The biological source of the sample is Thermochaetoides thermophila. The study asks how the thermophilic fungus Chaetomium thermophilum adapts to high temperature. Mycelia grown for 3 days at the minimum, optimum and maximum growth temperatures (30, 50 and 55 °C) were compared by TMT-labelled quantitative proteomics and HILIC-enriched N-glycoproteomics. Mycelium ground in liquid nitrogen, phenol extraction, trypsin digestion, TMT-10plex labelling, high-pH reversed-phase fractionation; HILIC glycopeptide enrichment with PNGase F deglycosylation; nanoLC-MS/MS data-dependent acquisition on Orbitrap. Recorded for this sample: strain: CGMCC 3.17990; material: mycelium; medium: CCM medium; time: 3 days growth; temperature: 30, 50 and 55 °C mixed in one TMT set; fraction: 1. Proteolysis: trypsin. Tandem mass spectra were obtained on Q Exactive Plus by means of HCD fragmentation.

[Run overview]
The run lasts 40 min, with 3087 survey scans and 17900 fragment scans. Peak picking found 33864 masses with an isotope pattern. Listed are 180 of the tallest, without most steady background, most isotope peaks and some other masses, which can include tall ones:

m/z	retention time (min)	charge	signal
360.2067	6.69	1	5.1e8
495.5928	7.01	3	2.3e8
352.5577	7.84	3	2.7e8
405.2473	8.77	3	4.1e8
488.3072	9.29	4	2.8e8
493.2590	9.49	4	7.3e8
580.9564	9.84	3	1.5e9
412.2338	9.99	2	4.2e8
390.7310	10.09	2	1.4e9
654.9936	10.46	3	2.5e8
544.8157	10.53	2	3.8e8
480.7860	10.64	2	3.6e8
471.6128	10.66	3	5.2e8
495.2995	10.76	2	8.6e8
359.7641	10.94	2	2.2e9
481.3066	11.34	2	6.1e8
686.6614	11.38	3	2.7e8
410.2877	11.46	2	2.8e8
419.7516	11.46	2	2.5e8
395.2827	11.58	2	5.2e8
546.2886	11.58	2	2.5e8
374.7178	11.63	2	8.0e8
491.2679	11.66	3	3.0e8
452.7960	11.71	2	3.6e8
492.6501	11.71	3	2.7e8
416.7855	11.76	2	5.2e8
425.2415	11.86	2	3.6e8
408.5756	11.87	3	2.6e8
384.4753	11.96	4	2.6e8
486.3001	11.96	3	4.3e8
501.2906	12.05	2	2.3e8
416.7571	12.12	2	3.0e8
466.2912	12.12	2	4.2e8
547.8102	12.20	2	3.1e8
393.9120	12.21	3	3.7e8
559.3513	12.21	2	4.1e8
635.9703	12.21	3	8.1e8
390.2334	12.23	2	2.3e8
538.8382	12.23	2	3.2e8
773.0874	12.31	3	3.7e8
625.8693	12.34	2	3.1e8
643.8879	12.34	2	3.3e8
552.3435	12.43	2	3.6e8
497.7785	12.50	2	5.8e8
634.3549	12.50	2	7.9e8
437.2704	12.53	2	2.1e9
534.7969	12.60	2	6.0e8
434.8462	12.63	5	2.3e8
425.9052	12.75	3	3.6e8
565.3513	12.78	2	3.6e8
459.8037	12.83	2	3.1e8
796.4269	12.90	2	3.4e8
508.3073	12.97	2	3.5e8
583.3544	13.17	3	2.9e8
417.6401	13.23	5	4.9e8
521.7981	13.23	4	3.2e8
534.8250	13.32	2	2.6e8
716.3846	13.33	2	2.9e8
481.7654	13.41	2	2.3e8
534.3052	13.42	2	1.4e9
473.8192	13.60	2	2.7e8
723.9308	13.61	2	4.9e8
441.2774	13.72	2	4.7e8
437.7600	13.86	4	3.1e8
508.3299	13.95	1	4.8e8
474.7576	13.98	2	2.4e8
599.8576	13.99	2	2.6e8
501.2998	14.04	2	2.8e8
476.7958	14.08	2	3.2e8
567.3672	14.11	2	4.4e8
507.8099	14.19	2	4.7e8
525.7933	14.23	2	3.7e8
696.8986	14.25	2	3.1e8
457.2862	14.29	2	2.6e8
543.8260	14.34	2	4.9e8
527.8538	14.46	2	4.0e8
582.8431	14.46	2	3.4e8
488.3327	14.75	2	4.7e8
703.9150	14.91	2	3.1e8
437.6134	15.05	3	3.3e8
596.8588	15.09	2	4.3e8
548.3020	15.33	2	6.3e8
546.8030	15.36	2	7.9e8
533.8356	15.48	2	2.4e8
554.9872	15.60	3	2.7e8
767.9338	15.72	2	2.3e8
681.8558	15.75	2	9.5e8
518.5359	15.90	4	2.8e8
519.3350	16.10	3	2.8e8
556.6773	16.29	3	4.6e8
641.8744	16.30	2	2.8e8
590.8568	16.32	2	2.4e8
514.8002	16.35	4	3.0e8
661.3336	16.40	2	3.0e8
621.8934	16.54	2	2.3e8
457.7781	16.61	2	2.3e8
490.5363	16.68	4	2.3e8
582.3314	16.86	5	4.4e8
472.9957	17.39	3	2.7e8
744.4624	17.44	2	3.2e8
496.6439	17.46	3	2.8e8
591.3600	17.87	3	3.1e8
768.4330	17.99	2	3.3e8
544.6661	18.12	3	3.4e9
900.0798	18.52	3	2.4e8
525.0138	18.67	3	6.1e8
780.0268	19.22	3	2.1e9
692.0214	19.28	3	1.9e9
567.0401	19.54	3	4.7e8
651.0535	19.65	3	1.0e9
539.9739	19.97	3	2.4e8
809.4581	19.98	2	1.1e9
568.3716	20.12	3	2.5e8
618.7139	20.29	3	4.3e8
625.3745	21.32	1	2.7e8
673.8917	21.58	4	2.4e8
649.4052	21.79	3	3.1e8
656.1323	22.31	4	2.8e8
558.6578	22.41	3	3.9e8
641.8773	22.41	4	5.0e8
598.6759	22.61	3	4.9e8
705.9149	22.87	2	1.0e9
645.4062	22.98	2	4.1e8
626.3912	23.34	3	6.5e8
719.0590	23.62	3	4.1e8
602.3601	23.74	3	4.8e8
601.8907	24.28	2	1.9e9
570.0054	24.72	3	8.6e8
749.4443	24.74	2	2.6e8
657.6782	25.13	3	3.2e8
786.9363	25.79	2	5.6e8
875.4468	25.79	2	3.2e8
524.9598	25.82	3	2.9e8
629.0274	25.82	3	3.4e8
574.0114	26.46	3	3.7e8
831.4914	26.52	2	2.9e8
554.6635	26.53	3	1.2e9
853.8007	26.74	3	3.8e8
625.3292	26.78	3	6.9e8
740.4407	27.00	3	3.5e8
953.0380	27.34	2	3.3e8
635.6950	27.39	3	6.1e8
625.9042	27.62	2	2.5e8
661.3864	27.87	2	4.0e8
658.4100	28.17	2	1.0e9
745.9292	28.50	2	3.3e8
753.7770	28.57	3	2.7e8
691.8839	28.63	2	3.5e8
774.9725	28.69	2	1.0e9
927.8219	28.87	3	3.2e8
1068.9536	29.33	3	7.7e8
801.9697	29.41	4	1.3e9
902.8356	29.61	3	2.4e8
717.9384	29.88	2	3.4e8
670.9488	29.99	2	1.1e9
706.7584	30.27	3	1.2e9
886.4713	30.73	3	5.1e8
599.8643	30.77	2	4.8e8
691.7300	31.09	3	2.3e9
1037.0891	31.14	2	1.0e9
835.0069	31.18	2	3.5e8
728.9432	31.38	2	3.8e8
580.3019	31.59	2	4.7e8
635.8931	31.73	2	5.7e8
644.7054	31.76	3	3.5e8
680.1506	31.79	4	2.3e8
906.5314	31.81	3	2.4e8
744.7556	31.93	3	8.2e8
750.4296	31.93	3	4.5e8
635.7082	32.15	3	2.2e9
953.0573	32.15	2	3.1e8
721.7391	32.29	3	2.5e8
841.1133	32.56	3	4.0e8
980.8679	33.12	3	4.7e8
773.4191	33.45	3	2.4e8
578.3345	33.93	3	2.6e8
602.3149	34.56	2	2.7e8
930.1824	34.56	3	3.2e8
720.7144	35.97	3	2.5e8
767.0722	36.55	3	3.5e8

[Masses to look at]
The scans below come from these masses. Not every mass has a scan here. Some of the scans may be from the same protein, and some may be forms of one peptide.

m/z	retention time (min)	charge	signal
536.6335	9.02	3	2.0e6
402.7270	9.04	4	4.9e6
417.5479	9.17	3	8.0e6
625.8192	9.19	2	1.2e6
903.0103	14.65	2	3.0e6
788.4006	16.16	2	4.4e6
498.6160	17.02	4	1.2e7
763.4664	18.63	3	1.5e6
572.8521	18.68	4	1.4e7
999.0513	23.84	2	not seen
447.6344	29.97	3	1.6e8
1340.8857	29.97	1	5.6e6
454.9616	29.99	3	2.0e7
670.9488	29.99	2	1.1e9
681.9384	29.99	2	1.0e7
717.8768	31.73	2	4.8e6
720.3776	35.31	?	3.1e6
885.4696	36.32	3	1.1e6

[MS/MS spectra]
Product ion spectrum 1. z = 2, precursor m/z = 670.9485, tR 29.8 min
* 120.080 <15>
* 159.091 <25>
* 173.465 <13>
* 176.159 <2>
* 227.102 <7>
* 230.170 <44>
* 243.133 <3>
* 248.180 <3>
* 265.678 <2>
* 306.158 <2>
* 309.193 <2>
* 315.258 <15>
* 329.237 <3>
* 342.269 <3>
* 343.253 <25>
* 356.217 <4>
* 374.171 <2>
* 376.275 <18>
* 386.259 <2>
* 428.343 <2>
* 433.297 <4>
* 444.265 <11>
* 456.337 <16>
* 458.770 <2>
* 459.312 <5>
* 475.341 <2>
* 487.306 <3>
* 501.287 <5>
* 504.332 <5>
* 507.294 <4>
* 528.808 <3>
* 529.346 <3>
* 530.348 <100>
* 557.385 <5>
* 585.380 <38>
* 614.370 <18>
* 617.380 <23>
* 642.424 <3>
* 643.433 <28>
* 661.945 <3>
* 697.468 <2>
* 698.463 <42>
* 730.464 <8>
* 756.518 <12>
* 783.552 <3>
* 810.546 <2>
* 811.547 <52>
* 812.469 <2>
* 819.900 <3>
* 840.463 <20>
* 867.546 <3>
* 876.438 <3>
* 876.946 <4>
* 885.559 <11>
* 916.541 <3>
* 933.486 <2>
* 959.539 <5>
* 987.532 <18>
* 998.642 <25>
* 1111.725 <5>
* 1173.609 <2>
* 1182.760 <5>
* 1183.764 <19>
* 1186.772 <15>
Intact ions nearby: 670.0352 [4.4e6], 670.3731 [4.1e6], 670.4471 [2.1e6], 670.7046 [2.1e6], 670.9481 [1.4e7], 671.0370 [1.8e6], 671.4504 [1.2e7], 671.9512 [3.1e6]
Fragment ions:
230.170: tag ion
243.133: internal LE
315.258: a(1)
343.253: b(1)
356.217: internal LEI
376.275: y(1)
428.343: a(2)
433.297: y(2)
456.337: b(2)
530.348: y(3)
557.385: a(3)
585.380: b(3)
643.433: y(4)
661.945: p-H2O 2+
698.463: b(4)
756.518: y(5)
783.552: a(5)
811.547: b(5)
867.546: y(6)-H2O
885.559: y(6)
998.642: y(7)
ID: (tmt)-ILEIIPGK(tmt) - confident

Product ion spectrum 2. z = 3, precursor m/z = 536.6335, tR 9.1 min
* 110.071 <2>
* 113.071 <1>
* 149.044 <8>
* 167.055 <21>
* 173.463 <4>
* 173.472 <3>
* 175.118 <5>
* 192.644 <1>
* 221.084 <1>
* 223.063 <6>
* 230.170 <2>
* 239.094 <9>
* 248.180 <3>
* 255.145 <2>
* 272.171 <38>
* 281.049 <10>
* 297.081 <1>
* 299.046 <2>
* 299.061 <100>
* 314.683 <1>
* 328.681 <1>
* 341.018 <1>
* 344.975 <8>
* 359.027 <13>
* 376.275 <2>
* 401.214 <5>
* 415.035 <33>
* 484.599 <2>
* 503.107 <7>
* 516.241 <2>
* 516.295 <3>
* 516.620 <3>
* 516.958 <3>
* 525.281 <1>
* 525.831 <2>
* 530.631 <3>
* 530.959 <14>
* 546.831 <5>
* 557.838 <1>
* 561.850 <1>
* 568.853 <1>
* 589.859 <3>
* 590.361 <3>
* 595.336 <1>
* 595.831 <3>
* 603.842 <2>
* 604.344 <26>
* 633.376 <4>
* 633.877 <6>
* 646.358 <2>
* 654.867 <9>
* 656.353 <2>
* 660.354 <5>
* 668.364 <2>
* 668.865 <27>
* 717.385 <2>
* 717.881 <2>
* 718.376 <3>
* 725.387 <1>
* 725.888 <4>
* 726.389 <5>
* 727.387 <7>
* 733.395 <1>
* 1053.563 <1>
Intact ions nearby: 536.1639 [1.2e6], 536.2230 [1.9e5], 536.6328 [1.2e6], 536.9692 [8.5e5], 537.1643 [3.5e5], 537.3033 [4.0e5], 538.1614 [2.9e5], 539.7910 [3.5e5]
Fragment ions:
175.118: y(1)
230.170: tag ion
255.145: y(2)-NH3
272.171: y(2)
401.214: y(3)
516.241: y(4)
530.631: p-H2O 3+
530.959: p-NH3 3+
546.831: b(5) 2+
595.336: b(6)-H2O 2+
595.831: b(6)-NH3 2+
604.344: b(6) 2+
660.354: b(7)-NH3 2+
668.865: b(7) 2+
717.385: b(8) 2+
717.881: b(8) 2+ M+1
ID: (tmt)-K(tmt)SFRDDEPR - possible

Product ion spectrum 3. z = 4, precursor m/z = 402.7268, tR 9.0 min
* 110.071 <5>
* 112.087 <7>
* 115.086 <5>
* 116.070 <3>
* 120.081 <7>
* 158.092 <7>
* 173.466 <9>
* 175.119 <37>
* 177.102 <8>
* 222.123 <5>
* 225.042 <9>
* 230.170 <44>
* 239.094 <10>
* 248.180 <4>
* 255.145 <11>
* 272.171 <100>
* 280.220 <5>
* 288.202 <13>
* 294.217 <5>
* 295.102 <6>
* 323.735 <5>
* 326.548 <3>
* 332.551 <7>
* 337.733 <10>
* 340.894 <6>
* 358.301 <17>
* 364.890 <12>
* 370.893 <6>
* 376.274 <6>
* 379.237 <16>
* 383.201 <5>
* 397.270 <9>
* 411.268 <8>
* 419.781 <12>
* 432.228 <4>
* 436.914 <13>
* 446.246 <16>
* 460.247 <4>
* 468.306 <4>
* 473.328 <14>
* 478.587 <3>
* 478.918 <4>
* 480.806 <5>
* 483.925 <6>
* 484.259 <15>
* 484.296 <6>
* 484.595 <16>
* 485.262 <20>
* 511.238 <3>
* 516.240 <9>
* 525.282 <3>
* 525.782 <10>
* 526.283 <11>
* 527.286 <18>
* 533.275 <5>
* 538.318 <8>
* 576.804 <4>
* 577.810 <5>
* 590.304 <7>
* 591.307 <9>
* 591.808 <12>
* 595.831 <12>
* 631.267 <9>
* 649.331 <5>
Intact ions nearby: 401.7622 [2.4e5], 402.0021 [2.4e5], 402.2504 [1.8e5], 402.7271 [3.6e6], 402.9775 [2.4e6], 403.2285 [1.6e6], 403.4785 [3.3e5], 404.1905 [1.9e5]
Fragment ions:
112.087: imm(R-NH3)
120.081: imm(F)
158.092: y(1)-NH3
175.119: y(1)
230.170: tag ion
255.145: y(2)-NH3
272.171: y(2)
294.217: b(1) 2+
326.548: b(4) 3+
337.733: b(2) 2+
364.890: b(5) 3+
383.201: y(3)-H2O
411.268: b(3) 2+
446.246: b(7) 3+
480.806: b(4)-NH3 2+
511.238: y(8) 2+
516.240: y(4)
538.318: b(5)-NH3 2+
595.831: b(6)-NH3 2+
631.267: y(5)
ID: (tmt)-K(tmt)SFRDDEPR - probable

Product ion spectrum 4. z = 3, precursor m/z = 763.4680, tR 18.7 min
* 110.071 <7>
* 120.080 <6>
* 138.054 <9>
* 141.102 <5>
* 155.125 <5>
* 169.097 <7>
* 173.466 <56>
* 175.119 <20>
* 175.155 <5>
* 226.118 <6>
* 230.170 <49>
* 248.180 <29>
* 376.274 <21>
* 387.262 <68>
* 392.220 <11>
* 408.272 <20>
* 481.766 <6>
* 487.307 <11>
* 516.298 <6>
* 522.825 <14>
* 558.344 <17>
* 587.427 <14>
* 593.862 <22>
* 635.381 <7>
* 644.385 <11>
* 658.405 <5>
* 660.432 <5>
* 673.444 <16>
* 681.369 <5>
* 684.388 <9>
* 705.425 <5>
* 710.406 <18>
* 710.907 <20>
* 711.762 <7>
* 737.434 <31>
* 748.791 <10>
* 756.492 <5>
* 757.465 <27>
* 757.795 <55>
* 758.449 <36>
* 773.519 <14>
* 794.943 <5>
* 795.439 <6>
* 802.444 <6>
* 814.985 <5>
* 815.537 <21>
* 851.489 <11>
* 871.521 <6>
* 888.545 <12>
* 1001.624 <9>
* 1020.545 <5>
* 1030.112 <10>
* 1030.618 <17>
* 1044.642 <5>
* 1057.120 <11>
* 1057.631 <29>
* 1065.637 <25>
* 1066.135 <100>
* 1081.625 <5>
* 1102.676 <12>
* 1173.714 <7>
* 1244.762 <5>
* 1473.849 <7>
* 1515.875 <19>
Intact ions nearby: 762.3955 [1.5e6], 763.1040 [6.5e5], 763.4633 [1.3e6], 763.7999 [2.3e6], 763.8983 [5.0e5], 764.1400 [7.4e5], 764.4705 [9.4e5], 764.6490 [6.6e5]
Fragment ions:
175.119: y(1)
230.170: tag ion
387.262: y(4) 2+
408.272: b(3) 2+
487.307: b(5) 2+
522.825: b(6) 2+
558.344: b(7) 2+
587.427: b(1)
593.862: b(8) 2+
635.381: b(9)-H2O 2+
644.385: b(9) 2+
660.432: y(3)
737.434: y(12) 2+
756.492: y(4)-NH3
757.465: p-H2O 3+
757.795: p-NH3 3+
773.519: y(4)
794.943: y(13) 2+
795.439: y(13) 2+ M+1
814.985: b(12) 2+
815.537: b(3)
851.489: y(14) 2+
871.521: y(5)-NH3
888.545: y(5)
1001.624: y(6)
1044.642: b(6)
1057.631: b(14) 2+
1102.676: y(7)
1173.714: y(8)
1473.849: y(12)
1515.875: b(11)
ID: (tmt)-K(tmt)LDASAAATLDIQK(tmt)R - confident

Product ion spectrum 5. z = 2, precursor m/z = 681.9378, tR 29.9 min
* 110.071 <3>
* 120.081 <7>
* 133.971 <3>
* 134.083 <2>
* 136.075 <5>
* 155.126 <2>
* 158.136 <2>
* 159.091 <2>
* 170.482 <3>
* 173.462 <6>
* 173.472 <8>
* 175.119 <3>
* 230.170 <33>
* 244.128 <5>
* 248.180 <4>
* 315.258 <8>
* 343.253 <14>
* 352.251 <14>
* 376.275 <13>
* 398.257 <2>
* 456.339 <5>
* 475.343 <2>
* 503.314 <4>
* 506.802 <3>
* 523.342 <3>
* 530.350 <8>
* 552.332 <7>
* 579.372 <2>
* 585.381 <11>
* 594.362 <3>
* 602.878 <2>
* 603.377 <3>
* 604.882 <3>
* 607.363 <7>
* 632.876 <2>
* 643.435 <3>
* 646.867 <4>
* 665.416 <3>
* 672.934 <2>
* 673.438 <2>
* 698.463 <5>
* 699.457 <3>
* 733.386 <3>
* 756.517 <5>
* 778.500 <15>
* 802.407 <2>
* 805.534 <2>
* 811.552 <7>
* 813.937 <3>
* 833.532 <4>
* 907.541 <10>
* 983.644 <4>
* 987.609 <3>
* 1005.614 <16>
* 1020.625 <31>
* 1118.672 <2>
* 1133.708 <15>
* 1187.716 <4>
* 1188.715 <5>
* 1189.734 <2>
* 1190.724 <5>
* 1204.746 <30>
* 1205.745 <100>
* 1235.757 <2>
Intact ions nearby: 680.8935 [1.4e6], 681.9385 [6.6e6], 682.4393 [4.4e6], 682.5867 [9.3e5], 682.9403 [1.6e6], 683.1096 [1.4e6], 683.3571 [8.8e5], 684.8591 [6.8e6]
Compared with scan 1, this peptide measures about 21.98 Da heavier. Shared peaks include that scan's b(1), b(2), y(1), y(3), y(4) and y(5). Moved by the same mass: that scan's b(3) to 607.363, b(5) to 833.532, y(6) to 907.541, y(7) to 1020.625.
Fragment ions:
230.170: tag ion
315.258: a(1)
343.253: b(1)
376.275: y(1)
456.339: b(2)
530.350: y(3)
579.372: a(3)
607.363: b(3)
643.435: y(4)
672.934: p-H2O 2+
673.438: p-H2O 2+ M+1
756.517: y(5)
805.534: a(5)
833.532: b(5)
907.541: y(6)
987.609: b(7)
1020.625: y(7)
ID: (tmt)-ILEIIPGK(tmt) with a sodium ion in place of a proton (+21.982 Da) (unlocalised) - probable

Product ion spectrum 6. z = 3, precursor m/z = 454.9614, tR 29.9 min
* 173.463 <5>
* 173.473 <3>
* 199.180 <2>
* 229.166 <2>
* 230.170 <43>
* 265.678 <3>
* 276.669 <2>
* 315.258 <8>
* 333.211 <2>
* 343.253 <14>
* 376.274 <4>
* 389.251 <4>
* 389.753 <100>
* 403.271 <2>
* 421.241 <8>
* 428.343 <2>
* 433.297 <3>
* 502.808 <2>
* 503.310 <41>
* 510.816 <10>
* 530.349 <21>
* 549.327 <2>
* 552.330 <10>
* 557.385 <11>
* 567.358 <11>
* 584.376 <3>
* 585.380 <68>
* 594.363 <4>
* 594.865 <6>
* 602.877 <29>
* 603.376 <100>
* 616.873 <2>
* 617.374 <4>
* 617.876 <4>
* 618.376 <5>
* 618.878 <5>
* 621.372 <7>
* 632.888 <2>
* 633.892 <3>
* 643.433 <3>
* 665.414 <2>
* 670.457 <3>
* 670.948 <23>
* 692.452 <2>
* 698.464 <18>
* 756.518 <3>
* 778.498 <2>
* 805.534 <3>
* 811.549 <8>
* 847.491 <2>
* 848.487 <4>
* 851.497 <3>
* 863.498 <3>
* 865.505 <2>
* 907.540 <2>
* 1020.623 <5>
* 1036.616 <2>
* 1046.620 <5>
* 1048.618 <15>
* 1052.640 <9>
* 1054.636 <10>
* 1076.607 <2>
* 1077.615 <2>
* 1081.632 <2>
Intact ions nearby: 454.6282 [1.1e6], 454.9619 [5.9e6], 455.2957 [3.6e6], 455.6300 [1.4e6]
Same neutral mass and time as scan 5, whose y(3), y(4), y(5), y(6) and y(7) recur. So this is probably the same peptide, although on its own this scan gives no match.
Fragment ions: -
ID: none found

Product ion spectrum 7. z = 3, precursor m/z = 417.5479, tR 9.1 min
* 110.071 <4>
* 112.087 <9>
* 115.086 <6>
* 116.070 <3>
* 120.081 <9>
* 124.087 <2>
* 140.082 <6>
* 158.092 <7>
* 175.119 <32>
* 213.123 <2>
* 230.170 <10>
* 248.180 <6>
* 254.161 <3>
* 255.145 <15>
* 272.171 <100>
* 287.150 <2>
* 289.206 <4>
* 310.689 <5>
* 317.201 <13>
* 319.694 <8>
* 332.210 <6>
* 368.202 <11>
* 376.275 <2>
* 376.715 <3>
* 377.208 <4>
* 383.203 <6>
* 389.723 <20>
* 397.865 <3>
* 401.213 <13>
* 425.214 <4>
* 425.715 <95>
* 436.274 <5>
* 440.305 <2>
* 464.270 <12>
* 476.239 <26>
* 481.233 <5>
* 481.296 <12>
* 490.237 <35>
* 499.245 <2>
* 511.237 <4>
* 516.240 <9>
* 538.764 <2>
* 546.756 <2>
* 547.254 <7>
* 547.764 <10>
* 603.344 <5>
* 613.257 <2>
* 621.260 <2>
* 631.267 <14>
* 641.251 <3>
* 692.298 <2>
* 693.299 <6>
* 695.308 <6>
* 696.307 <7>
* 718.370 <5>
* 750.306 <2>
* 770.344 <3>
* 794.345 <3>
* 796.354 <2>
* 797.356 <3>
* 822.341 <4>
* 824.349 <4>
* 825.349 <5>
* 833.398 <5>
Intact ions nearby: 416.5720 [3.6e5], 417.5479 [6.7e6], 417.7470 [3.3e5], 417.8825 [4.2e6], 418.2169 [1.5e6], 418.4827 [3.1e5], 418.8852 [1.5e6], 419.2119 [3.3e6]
Compared with scan 3, the neutral mass is about 357.26 Da lighter. Shared peaks include that scan's y(1), y(2), y(4) and y(5).
Fragment ions:
112.087: imm(R-NH3)
120.081: imm(F)
158.092: y(1)-NH3
175.119: y(1)
230.170: tag ion
254.161: y(2)-H2O
255.145: y(2)-NH3
272.171: y(2)
289.206: a(1)
310.689: b(3) 2+
317.201: b(1)
368.202: b(4) 2+
383.203: y(3)-H2O
401.213: y(3)
425.715: b(5) 2+
436.274: a(2)
464.270: b(2)
481.233: b(6)-H2O 2+
490.237: b(6) 2+
516.240: y(4)
538.764: b(7) 2+
603.344: b(3)-NH3
613.257: y(5)-H2O
631.267: y(5)
718.370: b(4)-NH3
770.344: y(6)-NH3
833.398: b(5)-NH3
ID: (tmt)-SFRDDEPR - confident

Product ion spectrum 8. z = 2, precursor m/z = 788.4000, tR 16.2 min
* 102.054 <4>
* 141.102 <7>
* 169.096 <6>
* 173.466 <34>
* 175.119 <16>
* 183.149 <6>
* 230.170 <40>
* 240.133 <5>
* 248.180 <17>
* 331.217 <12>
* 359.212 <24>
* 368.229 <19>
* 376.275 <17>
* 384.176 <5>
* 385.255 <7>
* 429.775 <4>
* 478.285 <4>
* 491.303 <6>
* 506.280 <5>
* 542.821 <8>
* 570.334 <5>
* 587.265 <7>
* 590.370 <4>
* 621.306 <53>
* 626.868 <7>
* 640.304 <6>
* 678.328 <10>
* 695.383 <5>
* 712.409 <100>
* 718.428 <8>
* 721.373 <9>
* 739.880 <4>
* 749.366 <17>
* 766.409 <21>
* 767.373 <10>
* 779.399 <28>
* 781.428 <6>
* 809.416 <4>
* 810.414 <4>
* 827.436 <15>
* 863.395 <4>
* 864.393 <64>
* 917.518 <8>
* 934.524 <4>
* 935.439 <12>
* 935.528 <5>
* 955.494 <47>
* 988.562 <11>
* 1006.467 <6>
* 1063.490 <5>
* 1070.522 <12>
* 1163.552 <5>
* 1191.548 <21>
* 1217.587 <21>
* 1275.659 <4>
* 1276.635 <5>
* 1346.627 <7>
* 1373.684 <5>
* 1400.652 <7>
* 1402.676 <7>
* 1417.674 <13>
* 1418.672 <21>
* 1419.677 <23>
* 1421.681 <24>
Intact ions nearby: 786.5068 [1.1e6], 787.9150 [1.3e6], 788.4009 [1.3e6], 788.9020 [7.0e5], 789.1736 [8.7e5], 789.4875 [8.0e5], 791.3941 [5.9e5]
Fragment ions:
102.054: imm(E)
175.119: y(1)
230.170: tag ion
331.217: a(1)
359.212: b(1)
368.229: y(3)-NH3
385.255: y(3)
478.285: a(2)
506.280: b(2)
570.334: y(5)
621.306: b(3)
678.328: b(4)
695.383: y(7)-NH3
712.409: y(7)
721.373: a(5)
749.366: b(5)
779.399: p-H2O 2+
810.414: y(8)-NH3
827.436: y(8)
864.393: b(6)
955.494: y(10)
1006.467: b(8)
1063.490: b(9)
1070.522: y(11)
1163.552: a(10)
1191.548: b(10)
1217.587: y(12)
ID: (tmt)-EFDGAN(deam)AAGQPIR - confident

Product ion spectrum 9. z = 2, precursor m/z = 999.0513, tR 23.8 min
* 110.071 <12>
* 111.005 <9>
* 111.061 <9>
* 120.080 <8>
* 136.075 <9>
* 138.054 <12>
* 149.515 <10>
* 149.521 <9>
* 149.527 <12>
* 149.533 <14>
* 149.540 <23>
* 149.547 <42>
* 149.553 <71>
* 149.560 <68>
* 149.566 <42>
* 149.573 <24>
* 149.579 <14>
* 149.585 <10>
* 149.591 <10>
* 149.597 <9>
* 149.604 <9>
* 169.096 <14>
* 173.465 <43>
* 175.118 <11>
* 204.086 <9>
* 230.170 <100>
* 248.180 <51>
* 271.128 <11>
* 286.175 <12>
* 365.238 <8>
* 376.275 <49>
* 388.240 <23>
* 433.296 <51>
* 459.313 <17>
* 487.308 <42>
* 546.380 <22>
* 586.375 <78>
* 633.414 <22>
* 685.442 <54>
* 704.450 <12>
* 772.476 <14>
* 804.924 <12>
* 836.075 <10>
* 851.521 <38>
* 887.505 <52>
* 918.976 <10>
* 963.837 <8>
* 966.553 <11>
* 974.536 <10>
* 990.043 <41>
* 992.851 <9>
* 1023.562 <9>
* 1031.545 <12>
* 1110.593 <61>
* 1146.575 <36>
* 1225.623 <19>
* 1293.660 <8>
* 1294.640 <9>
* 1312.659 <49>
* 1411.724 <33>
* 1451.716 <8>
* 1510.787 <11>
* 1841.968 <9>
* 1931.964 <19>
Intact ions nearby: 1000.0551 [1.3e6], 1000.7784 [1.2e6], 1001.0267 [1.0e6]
Fragment ions:
120.080: imm(F)
230.170: tag ion
286.175: internal VVS
376.275: y(1)
388.240: b(2)
433.296: y(2)
459.313: a(3)
487.308: b(3)
546.380: y(3)
586.375: b(4)
633.414: y(4)
685.442: b(5)
704.450: y(5)
772.476: b(6)
851.521: y(6)
887.505: b(7)
966.553: y(7)
974.536: b(8)
990.043: p-H2O 2+
1023.562: y(8)
1031.545: b(9)
1110.593: y(9)
1146.575: b(10)
1225.623: y(10)
1293.660: b(11)
1294.640: y(11)-H2O
1312.659: y(11)
1411.724: y(12)
1451.716: b(13)
1510.787: y(13)
ID: (tmt)-GTVVVSDSGDFASIGK(tmt) - confident

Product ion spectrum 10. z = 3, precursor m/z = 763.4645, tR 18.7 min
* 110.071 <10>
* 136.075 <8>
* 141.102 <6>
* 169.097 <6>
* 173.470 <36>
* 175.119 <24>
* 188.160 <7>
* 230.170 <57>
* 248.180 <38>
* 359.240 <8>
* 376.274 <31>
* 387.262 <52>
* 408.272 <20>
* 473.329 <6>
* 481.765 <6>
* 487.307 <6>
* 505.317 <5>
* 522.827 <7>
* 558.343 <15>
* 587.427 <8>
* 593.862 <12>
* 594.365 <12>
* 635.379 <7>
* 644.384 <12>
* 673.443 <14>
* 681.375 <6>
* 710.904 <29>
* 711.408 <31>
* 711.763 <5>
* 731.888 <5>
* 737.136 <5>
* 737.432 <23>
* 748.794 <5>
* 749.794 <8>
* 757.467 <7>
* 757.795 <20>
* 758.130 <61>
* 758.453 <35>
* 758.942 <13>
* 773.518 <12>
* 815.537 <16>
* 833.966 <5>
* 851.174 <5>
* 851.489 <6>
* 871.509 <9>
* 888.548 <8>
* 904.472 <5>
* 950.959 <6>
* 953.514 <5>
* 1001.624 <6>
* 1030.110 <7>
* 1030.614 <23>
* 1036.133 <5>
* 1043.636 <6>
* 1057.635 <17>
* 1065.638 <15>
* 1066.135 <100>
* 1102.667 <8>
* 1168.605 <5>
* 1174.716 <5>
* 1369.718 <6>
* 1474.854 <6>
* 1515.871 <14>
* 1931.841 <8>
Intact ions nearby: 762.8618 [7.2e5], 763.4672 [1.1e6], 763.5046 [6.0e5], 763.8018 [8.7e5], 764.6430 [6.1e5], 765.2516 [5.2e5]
Same precursor as scan 4 and at about the same time. The peaks in common include that scan's y(1), y(4), y(4) 2+, y(5), y(6), y(7), y(12) 2+ and y(14) 2+.
Fragment ions:
175.119: y(1)
230.170: tag ion
387.262: y(4) 2+
408.272: b(3) 2+
487.307: b(5) 2+
522.827: b(6) 2+
558.343: b(7) 2+
587.427: b(1)
593.862: b(8) 2+
594.365: b(8) 2+ M+1
635.379: b(9)-H2O 2+
644.384: b(9) 2+
737.432: y(12) 2+
757.467: p-H2O 3+
757.795: p-NH3 3+
773.518: y(4)
815.537: b(3)
851.489: y(14) 2+
871.509: y(5)-NH3
888.548: y(5)
1001.624: y(6)
1057.635: b(14) 2+
1102.667: y(7)
1515.871: b(11)
ID: (tmt)-K(tmt)LDASAAATLDIQK(tmt)R - confident

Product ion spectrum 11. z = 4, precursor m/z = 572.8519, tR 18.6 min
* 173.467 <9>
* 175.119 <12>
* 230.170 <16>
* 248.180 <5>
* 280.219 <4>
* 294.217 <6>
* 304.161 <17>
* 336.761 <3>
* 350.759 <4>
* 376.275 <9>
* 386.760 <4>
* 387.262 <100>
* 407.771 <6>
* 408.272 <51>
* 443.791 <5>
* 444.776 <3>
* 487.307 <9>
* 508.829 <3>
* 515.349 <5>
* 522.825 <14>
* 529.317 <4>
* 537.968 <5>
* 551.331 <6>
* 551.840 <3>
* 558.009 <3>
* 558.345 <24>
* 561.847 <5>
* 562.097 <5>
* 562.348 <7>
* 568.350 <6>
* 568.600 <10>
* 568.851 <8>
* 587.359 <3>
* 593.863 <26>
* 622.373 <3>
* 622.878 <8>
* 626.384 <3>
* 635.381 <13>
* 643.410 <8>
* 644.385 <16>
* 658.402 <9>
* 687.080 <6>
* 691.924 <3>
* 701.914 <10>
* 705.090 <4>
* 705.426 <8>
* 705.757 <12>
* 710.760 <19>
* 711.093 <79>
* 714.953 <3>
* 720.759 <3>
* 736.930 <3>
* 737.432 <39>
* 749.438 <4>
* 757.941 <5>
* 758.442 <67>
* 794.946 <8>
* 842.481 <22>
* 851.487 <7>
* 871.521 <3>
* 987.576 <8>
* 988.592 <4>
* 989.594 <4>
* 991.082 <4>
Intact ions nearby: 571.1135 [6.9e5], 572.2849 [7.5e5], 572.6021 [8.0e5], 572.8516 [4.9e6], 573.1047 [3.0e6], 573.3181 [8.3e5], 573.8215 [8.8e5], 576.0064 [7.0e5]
Same neutral mass as scan 4, in a different charge state and at about the same time. The peaks in common include scan 4's b(7) 2+, b(8) 2+, b(9) 2+, y(1), y(4) 2+, y(12) 2+, y(13) 2+ and y(14) 2+.
Fragment ions:
175.119: y(1)
230.170: tag ion
294.217: b(1) 2+
350.759: b(2) 2+
387.262: y(4) 2+
408.272: b(3) 2+
443.791: b(4) 2+
444.776: y(5) 2+
487.307: b(5) 2+
515.349: y(2)-NH3
522.825: b(6) 2+
551.840: y(7) 2+
558.345: b(7) 2+
568.350: p-H2O 4+
568.600: p-NH3 4+
568.851: p-NH3 4+ M+1
587.359: y(8) 2+
593.863: b(8) 2+
622.878: y(9) 2+
635.381: b(9)-H2O 2+
643.410: y(3)-NH3
644.385: b(9) 2+
658.402: y(10) 2+
691.924: b(10)-H2O 2+
701.914: y(11) 2+
705.426: b(14) 3+
705.757: b(14) 3+ M+1
737.432: y(12) 2+
749.438: b(11)-H2O 2+
758.442: b(11) 2+
794.946: y(13) 2+
842.481: y(14)-H2O 2+
851.487: y(14) 2+
871.521: y(5)-NH3
ID: (tmt)-K(tmt)LDASAAATLDIQK(tmt)R - confident

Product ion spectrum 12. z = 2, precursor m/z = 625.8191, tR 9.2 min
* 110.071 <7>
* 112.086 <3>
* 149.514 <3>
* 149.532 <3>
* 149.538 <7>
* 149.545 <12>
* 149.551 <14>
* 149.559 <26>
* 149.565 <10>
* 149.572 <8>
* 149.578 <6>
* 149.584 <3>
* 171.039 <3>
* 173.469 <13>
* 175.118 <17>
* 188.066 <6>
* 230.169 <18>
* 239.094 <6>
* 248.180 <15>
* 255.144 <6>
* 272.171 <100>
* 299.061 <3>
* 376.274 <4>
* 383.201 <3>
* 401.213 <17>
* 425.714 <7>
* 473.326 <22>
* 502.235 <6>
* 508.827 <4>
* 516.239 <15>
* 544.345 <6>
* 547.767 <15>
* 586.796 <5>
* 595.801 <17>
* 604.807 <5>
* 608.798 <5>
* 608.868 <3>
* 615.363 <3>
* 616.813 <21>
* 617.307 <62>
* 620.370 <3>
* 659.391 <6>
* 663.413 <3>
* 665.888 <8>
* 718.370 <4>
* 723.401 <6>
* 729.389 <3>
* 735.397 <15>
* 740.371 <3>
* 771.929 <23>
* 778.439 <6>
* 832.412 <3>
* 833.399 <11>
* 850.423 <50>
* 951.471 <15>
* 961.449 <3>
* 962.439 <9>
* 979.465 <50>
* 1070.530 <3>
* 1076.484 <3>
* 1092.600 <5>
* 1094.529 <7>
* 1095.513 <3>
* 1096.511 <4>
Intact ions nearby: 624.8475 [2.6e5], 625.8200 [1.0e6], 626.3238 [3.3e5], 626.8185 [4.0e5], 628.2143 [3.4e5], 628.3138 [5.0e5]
Same neutral mass as scan 7, at another charge and at about the same time. Recurring here: that scan's b(5) 2+, y(1), y(2), y(3) and y(4).
Fragment ions:
112.086: imm(R-NH3)
175.118: y(1)
230.169: tag ion
255.144: y(2)-NH3
272.171: y(2)
383.201: y(3)-H2O
401.213: y(3)
425.714: b(5) 2+
516.239: y(4)
616.813: p-H2O 2+
617.307: p-NH3 2+
620.370: b(3)
718.370: b(4)-NH3
735.397: b(4)
832.412: b(5)-H2O
833.399: b(5)-NH3
850.423: b(5)
951.471: a(6)
961.449: b(6)-H2O
962.439: b(6)-NH3
979.465: b(6)
ID: (tmt)-SFRDDEPR - confident

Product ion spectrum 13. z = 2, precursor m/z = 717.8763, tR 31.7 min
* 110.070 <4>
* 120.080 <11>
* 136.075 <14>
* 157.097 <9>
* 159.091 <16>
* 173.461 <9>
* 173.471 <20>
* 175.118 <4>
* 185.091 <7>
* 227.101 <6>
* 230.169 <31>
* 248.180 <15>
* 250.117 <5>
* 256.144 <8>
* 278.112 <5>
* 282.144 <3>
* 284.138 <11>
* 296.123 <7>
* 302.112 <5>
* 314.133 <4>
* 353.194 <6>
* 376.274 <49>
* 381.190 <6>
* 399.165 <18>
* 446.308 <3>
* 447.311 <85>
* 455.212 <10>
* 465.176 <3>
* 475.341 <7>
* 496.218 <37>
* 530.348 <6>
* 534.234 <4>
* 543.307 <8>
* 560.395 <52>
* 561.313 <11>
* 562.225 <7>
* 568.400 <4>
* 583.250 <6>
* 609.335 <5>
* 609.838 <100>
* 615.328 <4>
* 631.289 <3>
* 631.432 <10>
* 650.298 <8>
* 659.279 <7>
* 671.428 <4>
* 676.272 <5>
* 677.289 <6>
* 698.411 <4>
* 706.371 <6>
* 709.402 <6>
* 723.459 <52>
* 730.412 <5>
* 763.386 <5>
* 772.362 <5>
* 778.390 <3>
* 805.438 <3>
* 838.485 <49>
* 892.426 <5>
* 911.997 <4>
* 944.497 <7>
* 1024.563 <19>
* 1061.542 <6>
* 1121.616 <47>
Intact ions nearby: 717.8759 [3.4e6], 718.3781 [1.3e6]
Fragment ions:
136.075: imm(Y)
157.097: internal SP-CO
159.091: imm(W)
185.091: internal SP
230.169: tag ion
256.144: internal PW-CO
282.144: internal SPP
284.138: internal PW
296.123: b(3)-H2O
302.112: internal WD
314.133: b(3)
376.274: y(1)
381.190: internal PPW
399.165: internal PWD
447.311: y(2)
465.176: internal WDY
496.218: internal PPWD
560.395: y(3)
561.313: y(7) 2+
562.225: internal PWDY
609.838: y(8) 2+
659.279: internal PPWDY
723.459: y(4)
772.362: internal PPWDYI
838.485: y(5)
1024.563: y(6)
1121.616: y(7)
ID: (ac)-SSPPWDYIAK(tmt) - confident

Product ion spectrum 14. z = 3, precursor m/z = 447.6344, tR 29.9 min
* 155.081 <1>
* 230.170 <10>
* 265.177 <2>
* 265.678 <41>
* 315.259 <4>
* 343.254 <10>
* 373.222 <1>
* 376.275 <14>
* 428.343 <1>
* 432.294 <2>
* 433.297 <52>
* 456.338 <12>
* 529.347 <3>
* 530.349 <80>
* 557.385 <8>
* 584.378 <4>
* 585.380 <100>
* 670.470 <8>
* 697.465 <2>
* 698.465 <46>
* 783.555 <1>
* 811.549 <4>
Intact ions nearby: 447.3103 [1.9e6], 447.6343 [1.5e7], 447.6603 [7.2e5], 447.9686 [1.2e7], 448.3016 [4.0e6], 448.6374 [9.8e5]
Same neutral mass as scan 1, at another charge and at about the same time. The peaks in common include scan 1's b(1), b(2), b(3), b(4), b(5), y(1), y(2) and y(3).
Fragment ions:
155.081: internal PG
230.170: tag ion
265.678: y(3) 2+
315.259: a(1)
343.254: b(1)
376.275: y(1)
428.343: a(2)
433.297: y(2)
456.338: b(2)
530.349: y(3)
557.385: a(3)
585.380: b(3)
670.470: a(4)
698.465: b(4)
783.555: a(5)
811.549: b(5)
ID: (tmt)-ILEIIPGK(tmt) - confident

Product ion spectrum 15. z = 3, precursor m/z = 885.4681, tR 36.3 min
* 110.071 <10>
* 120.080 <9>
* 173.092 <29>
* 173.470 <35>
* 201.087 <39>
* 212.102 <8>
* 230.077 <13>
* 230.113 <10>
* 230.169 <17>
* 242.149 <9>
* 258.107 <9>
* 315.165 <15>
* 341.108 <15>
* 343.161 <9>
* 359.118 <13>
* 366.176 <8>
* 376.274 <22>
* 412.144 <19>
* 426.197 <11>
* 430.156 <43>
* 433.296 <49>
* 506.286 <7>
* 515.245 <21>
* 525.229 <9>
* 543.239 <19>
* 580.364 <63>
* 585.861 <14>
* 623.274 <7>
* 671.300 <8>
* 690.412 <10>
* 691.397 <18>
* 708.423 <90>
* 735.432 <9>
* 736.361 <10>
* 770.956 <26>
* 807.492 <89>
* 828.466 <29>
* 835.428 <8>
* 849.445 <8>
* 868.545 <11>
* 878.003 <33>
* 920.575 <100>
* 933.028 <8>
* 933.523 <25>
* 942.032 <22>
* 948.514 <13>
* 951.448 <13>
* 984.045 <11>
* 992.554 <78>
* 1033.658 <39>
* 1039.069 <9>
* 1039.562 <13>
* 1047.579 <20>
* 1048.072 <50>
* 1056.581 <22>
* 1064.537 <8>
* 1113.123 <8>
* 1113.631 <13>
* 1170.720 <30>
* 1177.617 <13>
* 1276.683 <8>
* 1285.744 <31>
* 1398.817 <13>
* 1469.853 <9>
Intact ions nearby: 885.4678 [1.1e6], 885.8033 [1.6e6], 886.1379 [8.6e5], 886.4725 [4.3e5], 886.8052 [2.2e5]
Fragment ions:
110.071: imm(H)
120.080: imm(F)
173.092: a(2)
201.087: b(2)
230.077: internal GGD
230.113: a(3)
230.169: tag ion
242.149: internal IQ
258.107: b(3)
343.161: internal QVD
359.118: internal EGGD
366.176: internal LDH
376.274: y(1)
412.144: b(5)-H2O
430.156: b(5)
433.296: y(2)
515.245: a(6)
525.229: b(6)-H2O
543.239: b(6)
580.364: y(3)
585.861: y(8) 2+
671.300: b(7)
690.412: y(4)-H2O
691.397: y(4)-NH3
708.423: y(4)
735.432: y(11) 2+
770.956: y(12) 2+
807.492: y(5)
828.466: y(13) 2+
878.003: y(14) 2+
920.575: y(6)
933.028: y(15)-H2O 2+
933.523: y(15)-NH3 2+
942.032: y(15) 2+
984.045: y(16)-NH3 2+
992.554: y(16) 2+
1033.658: y(7)
1047.579: y(17)-H2O 2+
1048.072: y(17)-NH3 2+
1056.581: y(17) 2+
1113.123: y(18) 2+
1113.631: y(18) 2+ M+1
1170.720: y(8)
1285.744: y(9)
1398.817: y(10)
1469.853: y(11)
ID: AEGGDIQTQVDAALDHLLVQFGK(tmt) - confident

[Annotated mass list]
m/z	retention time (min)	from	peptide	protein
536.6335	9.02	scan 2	(tmt)-K(tmt)SFRDDEPR (uncertain)	Putative RNA binding protein (G0SGQ6), if the peptide is right
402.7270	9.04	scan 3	(tmt)-K(tmt)SFRDDEPR	Putative RNA binding protein (G0SGQ6)
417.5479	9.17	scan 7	(tmt)-SFRDDEPR	Putative RNA binding protein (G0SGQ6)
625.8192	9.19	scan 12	(tmt)-SFRDDEPR	Putative RNA binding protein (G0SGQ6)
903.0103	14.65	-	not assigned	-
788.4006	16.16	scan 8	(tmt)-EFDGAN(deam)AAGQPIR	Putative RNA binding protein (G0SGQ6)
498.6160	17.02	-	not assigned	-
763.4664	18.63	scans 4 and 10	(tmt)-K(tmt)LDASAAATLDIQK(tmt)R	Transaldolase (G0S1F6)
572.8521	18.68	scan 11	(tmt)-K(tmt)LDASAAATLDIQK(tmt)R	Transaldolase (G0S1F6)
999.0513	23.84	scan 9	(tmt)-GTVVVSDSGDFASIGK(tmt)	Transaldolase (G0S1F6)
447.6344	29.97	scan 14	(tmt)-ILEIIPGK(tmt)	Transaldolase (G0S1F6)
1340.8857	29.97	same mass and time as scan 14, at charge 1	(tmt)-ILEIIPGK(tmt)	Transaldolase (G0S1F6)
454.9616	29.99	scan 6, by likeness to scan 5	(tmt)-ILEIIPGK(tmt) + a sodium ion in place of a proton (+21.982 Da) (site open)	Transaldolase (G0S1F6)
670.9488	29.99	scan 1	(tmt)-ILEIIPGK(tmt)	Transaldolase (G0S1F6)
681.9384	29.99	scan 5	(tmt)-ILEIIPGK(tmt), carrying a sodium ion in place of a proton (+21.982 Da) at an undetermined site	Transaldolase (G0S1F6)
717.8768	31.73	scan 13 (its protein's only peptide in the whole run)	(ac)-SSPPWDYIAK(tmt)	GTP-binding protein (G0S038) (rests on one peptide)
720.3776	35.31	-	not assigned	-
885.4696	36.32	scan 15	AEGGDIQTQVDAALDHLLVQFGK(tmt)	Transaldolase (G0S1F6)

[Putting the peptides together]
- Scans 1, 4, 5, 9, 10, 11, 14 and 15: 4 peptides of Transaldolase (CTHT_0013420, G0S1F6, Chaetomium thermophilum). These scans cover residues 12-27, 62-84, 86-93 and 259-273 of its 321 residues.
- Scans 3, 7, 8 and 12: 3 peptides of Putative RNA binding protein (CTHT_0067200, G0SGQ6, Chaetomium thermophilum). These scans cover residues 45-53 and 150-162 of its 327 residues. Scan 2 may belong here too.